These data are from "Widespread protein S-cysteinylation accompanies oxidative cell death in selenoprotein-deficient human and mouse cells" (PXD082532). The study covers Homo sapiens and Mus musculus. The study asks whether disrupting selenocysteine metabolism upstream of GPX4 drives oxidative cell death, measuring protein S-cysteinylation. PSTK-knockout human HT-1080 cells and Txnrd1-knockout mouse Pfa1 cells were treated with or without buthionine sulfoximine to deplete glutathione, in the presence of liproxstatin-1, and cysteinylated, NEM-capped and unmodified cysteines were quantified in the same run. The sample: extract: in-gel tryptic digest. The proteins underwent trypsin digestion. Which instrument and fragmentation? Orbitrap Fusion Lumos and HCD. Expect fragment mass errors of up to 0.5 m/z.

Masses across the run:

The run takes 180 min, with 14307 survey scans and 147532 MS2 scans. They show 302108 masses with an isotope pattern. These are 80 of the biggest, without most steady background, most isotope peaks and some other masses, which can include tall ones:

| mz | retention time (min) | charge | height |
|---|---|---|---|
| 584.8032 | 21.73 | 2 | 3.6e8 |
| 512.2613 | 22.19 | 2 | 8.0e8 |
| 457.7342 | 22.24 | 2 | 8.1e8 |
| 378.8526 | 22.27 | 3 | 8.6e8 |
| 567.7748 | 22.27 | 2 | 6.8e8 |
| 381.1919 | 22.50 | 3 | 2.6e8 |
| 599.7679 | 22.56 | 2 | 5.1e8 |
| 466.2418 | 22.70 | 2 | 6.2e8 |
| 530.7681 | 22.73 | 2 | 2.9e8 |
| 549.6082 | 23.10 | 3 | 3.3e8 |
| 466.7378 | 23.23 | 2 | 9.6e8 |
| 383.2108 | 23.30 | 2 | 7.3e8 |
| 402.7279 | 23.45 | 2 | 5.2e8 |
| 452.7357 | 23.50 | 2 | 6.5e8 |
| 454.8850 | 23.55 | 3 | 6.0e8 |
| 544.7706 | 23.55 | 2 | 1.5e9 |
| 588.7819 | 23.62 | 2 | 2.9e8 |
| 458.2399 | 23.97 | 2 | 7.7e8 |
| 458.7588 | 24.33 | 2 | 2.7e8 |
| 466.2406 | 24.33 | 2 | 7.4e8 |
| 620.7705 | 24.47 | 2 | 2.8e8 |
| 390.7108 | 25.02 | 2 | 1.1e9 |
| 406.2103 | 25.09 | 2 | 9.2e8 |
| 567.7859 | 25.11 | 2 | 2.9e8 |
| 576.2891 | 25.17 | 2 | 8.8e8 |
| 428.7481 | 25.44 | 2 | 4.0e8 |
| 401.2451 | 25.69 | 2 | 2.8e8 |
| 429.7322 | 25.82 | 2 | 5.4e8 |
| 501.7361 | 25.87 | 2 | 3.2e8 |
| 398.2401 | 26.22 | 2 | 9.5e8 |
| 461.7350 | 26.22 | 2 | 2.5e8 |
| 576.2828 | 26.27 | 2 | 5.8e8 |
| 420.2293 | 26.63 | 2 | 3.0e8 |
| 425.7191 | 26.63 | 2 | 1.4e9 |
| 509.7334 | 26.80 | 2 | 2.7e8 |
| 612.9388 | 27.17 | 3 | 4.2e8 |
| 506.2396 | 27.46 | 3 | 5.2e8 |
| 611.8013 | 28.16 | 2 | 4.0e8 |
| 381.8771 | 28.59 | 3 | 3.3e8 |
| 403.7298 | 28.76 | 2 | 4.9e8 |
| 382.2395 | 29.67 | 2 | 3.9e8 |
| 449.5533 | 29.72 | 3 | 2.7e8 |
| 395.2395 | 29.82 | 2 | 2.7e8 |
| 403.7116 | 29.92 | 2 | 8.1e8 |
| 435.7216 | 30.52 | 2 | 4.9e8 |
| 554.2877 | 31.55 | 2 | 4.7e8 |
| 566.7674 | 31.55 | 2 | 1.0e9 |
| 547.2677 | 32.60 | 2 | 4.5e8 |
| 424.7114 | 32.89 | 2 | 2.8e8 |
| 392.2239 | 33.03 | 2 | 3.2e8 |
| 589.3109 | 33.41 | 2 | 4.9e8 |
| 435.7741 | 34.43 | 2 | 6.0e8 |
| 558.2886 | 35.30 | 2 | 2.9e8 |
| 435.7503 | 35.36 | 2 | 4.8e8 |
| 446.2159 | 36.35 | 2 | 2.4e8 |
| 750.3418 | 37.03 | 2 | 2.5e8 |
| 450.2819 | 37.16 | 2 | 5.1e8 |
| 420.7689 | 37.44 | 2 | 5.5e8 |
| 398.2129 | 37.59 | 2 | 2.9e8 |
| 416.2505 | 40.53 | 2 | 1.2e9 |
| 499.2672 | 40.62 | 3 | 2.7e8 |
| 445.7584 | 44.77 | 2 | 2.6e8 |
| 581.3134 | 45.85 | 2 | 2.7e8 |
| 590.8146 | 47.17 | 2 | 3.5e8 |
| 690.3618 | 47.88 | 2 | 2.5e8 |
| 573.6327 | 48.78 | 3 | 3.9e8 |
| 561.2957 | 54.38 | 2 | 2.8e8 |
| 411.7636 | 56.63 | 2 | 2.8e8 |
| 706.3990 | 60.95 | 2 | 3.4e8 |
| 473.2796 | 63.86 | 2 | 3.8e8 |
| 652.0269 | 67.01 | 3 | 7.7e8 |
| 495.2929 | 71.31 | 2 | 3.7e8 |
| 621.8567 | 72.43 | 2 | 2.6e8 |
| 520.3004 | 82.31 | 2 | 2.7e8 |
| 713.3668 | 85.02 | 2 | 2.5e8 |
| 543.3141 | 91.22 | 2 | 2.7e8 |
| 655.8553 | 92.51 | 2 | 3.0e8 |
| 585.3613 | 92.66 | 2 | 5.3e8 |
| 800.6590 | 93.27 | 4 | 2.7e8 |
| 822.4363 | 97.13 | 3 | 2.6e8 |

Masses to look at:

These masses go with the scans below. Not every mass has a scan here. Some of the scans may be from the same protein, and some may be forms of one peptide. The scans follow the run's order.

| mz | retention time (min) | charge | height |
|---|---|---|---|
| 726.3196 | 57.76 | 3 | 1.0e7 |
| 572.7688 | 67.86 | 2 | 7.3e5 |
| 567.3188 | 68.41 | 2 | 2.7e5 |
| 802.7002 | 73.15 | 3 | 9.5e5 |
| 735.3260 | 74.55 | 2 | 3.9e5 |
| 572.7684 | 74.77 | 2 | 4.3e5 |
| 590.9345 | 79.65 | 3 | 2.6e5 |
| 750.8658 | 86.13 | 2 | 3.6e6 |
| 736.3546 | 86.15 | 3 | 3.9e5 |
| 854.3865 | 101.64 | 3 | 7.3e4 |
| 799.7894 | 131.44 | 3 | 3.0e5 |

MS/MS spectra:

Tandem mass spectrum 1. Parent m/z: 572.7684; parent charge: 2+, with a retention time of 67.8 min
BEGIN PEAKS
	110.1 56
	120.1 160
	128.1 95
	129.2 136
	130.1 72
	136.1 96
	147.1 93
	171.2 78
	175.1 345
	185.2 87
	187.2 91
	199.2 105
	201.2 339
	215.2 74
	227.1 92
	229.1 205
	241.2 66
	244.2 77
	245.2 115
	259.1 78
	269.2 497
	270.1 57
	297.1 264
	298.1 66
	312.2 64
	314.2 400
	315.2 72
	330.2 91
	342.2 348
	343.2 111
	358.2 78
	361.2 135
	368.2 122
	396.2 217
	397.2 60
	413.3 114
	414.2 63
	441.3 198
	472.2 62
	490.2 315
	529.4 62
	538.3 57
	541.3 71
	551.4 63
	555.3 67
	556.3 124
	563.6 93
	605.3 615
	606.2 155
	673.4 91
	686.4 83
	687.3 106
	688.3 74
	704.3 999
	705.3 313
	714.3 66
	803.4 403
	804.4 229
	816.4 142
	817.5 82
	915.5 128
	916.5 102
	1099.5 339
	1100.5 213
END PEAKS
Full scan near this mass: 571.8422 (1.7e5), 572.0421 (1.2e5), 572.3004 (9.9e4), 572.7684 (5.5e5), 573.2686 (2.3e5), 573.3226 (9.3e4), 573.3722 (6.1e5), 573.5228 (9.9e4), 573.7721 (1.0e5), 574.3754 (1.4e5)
Best candidate: C(nem)LVVDEADR, very strong, 99%
Annotated peaks:
175.1: y1+ +R
361.2: y3+ +AD
490.2: y4+ +E
605.3: y5+ +D
704.3: y6+ +V
803.4: y7+ +V
916.5: y8+ +L
342.2: b2+ +C(nem)L
441.3: b3+ +V
472.2: y4-H2O+
686.4: y6-H2O+
687.3: y6-NH3+
201.2: a1+
314.2: a2+
413.3: a3+
563.6: parent-H2O++
606.2: y5+ M+1
705.3: y6+ M+1
804.4: y7+ M+1

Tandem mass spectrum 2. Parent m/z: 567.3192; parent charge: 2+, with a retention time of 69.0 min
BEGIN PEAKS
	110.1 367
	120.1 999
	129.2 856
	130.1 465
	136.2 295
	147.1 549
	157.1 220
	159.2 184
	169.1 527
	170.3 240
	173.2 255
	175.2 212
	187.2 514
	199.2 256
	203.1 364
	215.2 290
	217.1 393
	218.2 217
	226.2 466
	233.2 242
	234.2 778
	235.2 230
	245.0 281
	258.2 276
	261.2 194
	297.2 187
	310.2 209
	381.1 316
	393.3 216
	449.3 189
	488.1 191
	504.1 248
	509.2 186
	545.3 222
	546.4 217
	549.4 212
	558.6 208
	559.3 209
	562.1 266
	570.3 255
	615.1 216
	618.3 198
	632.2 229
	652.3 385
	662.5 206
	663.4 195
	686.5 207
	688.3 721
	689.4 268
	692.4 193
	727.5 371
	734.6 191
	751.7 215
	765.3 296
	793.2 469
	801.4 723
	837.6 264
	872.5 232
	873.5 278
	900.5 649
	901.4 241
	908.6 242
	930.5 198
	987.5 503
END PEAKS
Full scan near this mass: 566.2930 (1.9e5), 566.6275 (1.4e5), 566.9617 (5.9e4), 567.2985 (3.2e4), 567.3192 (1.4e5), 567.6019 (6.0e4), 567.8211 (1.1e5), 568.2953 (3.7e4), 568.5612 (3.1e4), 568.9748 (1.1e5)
Best candidate: (ac)-RFNIDLVSK, moderate, 65%; none of these, very weak, 35%
Annotated peaks:
147.1: y1+ +K
234.2: y2+ +S
199.2: b1+ +(ac)-R
688.3: b5+
801.4: b6+ +L
900.5: b7+ +V
987.5: b8+ +S
129.2: y1-H2O+
217.1: y2-NH3+
545.3: a4+
872.5: a7+
558.6: parent-H2O++
120.1: immonium F
689.4: b5+ M+1
901.4: b7+ M+1

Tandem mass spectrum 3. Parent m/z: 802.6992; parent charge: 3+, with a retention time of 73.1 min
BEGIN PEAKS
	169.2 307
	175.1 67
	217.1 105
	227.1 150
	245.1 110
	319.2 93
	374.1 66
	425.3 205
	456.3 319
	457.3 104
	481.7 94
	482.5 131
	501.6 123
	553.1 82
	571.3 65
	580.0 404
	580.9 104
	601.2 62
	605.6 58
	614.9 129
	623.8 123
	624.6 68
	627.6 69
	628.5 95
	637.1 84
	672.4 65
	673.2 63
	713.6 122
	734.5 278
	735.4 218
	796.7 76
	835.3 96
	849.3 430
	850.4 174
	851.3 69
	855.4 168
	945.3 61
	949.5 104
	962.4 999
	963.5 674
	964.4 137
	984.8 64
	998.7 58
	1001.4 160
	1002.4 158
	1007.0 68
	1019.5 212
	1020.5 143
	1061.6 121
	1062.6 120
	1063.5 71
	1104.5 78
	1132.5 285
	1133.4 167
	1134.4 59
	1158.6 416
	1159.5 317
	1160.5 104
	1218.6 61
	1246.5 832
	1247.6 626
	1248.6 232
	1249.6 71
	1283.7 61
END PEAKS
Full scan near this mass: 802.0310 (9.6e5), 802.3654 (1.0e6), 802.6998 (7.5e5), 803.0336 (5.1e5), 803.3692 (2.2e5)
Best candidate: EPSYPGGLYPAPAAAC(nem)PYAC(nem)R as its M+2 isotope, moderate, 75%; none of these, very weak, 25%
Annotated peaks:
175.1: y1+ +R
319.2: y4++ +YAC(nem)
734.5: y5+ +P
962.4: y6+ +C(nem)
481.7: y6++
1104.5: y8+ +AA
672.4: y11++ +APA
227.1: b2+ +EP
1061.6: b10+
1132.5: b11+ +A
1001.4: b19++
456.3: y3-H2O+
945.3: y6-NH3+
637.1: y10++ or y4+
457.3: y3-H2O+ M+1
963.5: y6+ M+1
1133.4: b11+ M+1

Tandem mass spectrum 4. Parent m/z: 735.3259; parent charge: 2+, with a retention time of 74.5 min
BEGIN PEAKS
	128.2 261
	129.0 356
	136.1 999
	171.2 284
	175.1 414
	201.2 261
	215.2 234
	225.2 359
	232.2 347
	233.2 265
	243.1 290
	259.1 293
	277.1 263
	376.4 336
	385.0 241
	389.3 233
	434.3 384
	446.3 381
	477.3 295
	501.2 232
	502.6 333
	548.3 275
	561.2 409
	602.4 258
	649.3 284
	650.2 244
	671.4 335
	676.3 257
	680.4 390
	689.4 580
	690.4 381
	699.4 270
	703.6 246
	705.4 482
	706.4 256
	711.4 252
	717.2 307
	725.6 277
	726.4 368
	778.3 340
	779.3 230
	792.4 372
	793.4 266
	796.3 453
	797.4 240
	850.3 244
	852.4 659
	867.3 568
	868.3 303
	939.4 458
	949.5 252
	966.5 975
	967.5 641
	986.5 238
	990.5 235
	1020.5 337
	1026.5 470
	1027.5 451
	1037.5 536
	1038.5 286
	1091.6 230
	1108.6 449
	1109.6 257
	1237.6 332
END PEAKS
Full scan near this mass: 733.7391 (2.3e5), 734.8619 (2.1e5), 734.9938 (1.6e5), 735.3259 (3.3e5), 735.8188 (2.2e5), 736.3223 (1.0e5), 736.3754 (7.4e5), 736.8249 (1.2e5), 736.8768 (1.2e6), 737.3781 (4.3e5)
Best candidate: no reliable match

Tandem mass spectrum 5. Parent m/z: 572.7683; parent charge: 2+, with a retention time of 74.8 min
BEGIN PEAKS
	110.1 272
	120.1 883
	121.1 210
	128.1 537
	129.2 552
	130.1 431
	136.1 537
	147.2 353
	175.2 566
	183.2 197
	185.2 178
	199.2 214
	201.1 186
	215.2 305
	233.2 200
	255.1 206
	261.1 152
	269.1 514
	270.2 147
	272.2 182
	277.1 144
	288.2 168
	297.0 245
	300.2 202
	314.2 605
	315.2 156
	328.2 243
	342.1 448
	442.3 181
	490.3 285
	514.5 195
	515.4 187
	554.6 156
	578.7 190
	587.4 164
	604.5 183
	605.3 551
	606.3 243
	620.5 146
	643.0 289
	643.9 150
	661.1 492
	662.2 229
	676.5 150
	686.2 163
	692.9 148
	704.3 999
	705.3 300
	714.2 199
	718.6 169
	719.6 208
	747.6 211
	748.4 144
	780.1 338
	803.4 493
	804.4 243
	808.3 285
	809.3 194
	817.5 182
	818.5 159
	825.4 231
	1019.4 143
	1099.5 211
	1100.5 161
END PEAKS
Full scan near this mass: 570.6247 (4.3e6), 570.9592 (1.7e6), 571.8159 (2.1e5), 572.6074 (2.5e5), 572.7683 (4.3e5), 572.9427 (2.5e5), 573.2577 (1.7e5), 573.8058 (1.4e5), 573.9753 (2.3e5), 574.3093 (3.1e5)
Same precursor as scan 1, but 7 min later. Shared peaks include scan 1's b2+, y1+, y4+, y5+, y6+ and y7+.
Best candidate: C(nem)LVVDEADR, very strong, 99%
Annotated peaks:
175.2: y1+ +R
490.3: y4+ +EAD
605.3: y5+ +D
704.3: y6+ +V
803.4: y7+ +V
342.1: b2+ +C(nem)L
272.2: y2-H2O+
201.1: a1+
314.2: a2+
606.3: y5+ M+1
705.3: y6+ M+1
804.4: y7+ M+1

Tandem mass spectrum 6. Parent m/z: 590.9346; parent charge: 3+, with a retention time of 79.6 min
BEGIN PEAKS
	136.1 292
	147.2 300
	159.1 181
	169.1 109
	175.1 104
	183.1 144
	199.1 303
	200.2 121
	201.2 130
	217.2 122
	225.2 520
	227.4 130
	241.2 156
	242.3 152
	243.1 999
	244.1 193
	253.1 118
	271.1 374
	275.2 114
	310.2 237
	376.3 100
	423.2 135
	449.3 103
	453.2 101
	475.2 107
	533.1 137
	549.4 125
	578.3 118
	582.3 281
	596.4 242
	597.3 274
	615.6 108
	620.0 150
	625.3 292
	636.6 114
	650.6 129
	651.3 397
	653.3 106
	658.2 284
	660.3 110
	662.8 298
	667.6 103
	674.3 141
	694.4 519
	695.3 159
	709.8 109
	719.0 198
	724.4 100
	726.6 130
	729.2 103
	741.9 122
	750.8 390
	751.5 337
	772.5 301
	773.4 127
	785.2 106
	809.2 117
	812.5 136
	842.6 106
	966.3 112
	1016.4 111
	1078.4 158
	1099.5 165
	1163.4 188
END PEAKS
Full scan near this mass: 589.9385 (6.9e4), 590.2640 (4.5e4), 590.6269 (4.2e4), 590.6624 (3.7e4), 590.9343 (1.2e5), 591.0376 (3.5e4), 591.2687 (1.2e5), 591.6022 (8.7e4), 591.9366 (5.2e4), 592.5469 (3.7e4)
Best candidate: (ac)-DLISHDEM(ox)FSDIYK, moderate, 80%; none of these, very weak, 20%
Annotated peaks:
147.2: y1+ +K
310.2: y2+ +Y
423.2: y3+ +I
625.3: y5+ +SD
772.5: y6+ +F
1163.4: y9+ +DEM(ox)
582.3: y9++
694.4: y11++ +SH
750.8: y12++ +I
271.1: b2+ +(ac)-DL
253.1: b2-H2O+
453.2: b4-H2O+
243.1: a2+
136.1: immonium Y
773.4: y6+ M+1

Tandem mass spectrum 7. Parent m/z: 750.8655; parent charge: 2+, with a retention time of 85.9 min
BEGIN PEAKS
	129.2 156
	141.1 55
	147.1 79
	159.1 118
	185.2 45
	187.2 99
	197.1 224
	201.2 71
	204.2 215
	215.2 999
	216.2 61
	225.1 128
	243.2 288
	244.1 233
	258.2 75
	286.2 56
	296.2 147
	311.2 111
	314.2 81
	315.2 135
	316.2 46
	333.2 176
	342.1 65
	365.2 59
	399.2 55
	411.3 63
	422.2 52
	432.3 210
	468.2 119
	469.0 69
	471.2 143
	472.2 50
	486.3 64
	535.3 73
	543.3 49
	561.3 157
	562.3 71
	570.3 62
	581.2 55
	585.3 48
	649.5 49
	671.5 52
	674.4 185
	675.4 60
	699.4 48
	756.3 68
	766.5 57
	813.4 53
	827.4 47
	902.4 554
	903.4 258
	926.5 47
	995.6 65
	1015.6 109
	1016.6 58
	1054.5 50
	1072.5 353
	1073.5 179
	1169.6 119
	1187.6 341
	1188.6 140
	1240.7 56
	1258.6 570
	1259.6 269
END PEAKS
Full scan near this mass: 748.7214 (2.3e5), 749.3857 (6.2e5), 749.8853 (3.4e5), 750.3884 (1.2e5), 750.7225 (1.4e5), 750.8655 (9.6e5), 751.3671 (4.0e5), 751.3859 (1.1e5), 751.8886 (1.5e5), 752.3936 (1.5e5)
Best candidate: EIADGLC(nem)LEVEGK, very strong, 99%
Annotated peaks:
147.1: y1+ +K
204.2: y2+ +G
333.2: y3+ +E
432.3: y4+ +V
561.3: y5+ +E
674.4: y6+ +L
902.4: y7+ +C(nem)
1015.6: y8+ +L
1072.5: y9+ +G
1187.6: y10+ +D
1258.6: y11+ +A
243.2: b2+ +EI
314.2: b3+ +A
486.3: b5+ +DG
827.4: b7+ +LC(nem)
129.2: y1-H2O+
187.2: y2-NH3+
315.2: y3-H2O+
543.3: y5-H2O+
1054.5: y9-H2O+
1169.6: y10-H2O+
1240.7: y11-H2O+
225.1: b2-H2O+
296.2: b3-H2O+
411.3: b4-H2O+
468.2: b5-H2O+
215.2: a2+
286.2: a3+
562.3: y5+ M+1
675.4: y6+ M+1
903.4: y7+ M+1
1016.6: y8+ M+1
1073.5: y9+ M+1
1188.6: y10+ M+1
1259.6: y11+ M+1

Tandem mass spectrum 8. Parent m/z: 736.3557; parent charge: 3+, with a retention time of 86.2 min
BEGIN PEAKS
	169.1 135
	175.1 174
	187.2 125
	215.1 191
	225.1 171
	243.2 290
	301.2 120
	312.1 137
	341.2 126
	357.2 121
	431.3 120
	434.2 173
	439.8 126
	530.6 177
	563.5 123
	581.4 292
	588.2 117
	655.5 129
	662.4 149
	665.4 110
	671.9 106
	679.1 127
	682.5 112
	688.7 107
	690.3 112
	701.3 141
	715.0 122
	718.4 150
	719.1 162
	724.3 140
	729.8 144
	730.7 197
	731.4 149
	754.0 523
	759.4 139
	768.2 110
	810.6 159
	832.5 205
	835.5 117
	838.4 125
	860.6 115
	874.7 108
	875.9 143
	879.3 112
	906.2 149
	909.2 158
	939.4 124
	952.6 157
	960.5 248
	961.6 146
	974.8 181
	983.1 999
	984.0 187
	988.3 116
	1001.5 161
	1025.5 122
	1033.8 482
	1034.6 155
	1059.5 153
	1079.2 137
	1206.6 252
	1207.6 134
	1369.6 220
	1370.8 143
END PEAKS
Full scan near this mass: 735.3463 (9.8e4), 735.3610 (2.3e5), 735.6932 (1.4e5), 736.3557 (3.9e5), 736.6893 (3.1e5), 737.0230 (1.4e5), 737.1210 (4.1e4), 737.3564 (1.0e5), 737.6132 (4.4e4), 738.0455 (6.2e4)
Best candidate: (ac)-VTSEELHYFVQNHFTSAR, strong, 85%; none of these, very weak, 15%
Annotated peaks:
175.1: y1+ +R
434.2: y4+ +TSA
581.4: y5+ +F
718.4: y6+ +H
832.5: y7+ +N
960.5: y8+ +Q
1059.5: y9+ +V
530.6: y9++
1206.6: y10+ +F
1369.6: y11+ +Y
754.0: y12++ +H
810.6: y13++ +L
939.4: y15++ +EE
983.1: y16++ +S
1033.8: y17++ +T
243.2: b2+ +(ac)-VT
588.2: b5+ +SEE
701.3: b6+ +L
838.4: b7+ +H
1001.5: b8+ +Y
688.7: b11++ +FVQ
225.1: b2-H2O+
312.1: b3-H2O+
215.1: a2+
431.3: a4+
730.7: parent-H2O+++
961.6: y8+ M+1
1207.6: y10+ M+1

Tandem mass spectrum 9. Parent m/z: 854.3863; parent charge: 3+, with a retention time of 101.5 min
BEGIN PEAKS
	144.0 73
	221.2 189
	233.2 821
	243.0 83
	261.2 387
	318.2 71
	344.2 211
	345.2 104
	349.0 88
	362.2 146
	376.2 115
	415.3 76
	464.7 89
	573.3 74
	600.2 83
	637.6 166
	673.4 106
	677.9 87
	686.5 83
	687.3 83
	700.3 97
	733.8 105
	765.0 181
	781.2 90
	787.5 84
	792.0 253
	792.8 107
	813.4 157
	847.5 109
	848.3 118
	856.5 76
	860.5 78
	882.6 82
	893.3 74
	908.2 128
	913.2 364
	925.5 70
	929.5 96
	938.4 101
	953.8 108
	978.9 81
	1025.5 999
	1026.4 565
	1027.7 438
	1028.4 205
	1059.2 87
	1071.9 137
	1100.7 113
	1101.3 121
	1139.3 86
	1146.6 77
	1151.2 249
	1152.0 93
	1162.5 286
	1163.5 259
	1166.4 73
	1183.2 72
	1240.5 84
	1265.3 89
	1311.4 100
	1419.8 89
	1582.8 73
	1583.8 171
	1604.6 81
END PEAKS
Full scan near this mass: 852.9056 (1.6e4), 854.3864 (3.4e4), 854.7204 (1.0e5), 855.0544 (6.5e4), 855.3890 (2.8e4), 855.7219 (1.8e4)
Best candidate: FLTFC(nem)LEYEQHPDEYQAFR, very strong, 99%
Annotated peaks:
813.4: y6+
464.7: y7++ +D
1025.5: y8+ +P
1162.5: y9+ +H
1582.8: y12+ +YEQ
792.0: y12++
856.5: y13++ +E
913.2: y14++ +L
1100.7: y16++ +FC(nem)
1151.2: y17++ +T
261.2: b2+ +FL
362.2: b3+ +T
700.3: b10++
847.5: y13-H2O++
344.2: b3-H2O+
233.2: a2+
1026.4: y8+ M+1
1163.5: y9+ M+1

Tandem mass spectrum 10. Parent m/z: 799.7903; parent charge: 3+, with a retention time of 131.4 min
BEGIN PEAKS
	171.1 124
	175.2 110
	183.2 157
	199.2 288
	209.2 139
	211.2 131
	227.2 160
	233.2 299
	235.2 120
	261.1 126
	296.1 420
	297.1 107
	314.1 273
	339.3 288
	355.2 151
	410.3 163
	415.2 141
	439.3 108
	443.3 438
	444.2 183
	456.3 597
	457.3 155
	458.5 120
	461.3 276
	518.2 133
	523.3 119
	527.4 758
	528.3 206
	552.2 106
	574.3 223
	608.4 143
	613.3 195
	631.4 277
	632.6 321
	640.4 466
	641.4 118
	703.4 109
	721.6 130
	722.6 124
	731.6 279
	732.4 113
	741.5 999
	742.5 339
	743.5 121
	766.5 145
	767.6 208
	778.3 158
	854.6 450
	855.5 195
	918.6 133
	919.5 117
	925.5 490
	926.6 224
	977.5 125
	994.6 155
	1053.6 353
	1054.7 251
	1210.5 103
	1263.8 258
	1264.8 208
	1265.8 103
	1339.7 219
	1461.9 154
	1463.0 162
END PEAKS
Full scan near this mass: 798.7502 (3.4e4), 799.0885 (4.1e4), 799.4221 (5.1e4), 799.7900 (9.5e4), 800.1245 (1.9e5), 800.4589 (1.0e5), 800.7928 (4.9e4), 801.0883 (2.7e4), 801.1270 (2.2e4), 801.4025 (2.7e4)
Best candidate: (ac)-ALSFLGFSAPTPIQALTLAPAIR, strong, 85%; none of these, very weak, 15%
Annotated peaks:
175.2: y1+ +R
456.3: y4+ +PAI
527.4: y5+ +A
640.4: y6+ +L
741.5: y7+ +T
854.6: y8+ +L
925.5: y9+ +A
1053.6: y10+ +Q
1263.8: y12+ +PI
632.6: y12++
1461.9: y14+ +PT
731.6: y14++
227.2: b2+ +(ac)-AL
314.1: b3+ +S
461.3: b4+ +F
574.3: b5+ +L
631.4: b6+ +G
439.3: y4-NH3+
209.2: b2-H2O+
296.1: b3-H2O+
443.3: b4-H2O+
613.3: b6-H2O+
918.6: b9-H2O+
199.2: a2+
457.3: y4+ M+1
528.3: y5+ M+1
641.4: y6+ M+1
742.5: y7+ M+1
855.5: y8+ M+1
926.6: y9+ M+1
1054.7: y10+ M+1
1264.8: y12+ M+1
1463.0: y14+ M+1

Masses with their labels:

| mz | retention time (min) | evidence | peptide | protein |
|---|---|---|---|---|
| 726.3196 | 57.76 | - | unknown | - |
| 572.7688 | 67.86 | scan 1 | C(nem)LVVDEADR | DDX24 |
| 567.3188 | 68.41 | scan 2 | (ac)-RFNIDLVSK (uncertain) | CHML (or a close relative), if the peptide is right |
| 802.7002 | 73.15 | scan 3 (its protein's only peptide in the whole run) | EPSYPGGLYPAPAAAC(nem)PYAC(nem)R as its M+2 isotope (uncertain) | Hoxa4, if the peptide is right (rests on one peptide) |
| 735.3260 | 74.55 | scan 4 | unknown | - |
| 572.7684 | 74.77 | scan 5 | C(nem)LVVDEADR | DDX24 |
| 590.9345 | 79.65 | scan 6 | (ac)-DLISHDEM(ox)FSDIYK (uncertain) | TPT1, if the peptide is right |
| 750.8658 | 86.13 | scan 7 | EIADGLC(nem)LEVEGK | TPT1 |
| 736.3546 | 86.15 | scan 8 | (ac)-VTSEELHYFVQNHFTSAR | UQCRC2 |
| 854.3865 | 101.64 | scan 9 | FLTFC(nem)LEYEQHPDEYQAFR | CHML |
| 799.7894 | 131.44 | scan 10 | (ac)-ALSFLGFSAPTPIQALTLAPAIR | DDX24 |

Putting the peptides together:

- Scans 1, 5 and 10: 2 peptides of ATP-dependent RNA helicase DDX24 (DDX24, Q9GZR7, Homo sapiens). These scans cover residues 206-228 and 467-475 of its 859 residues.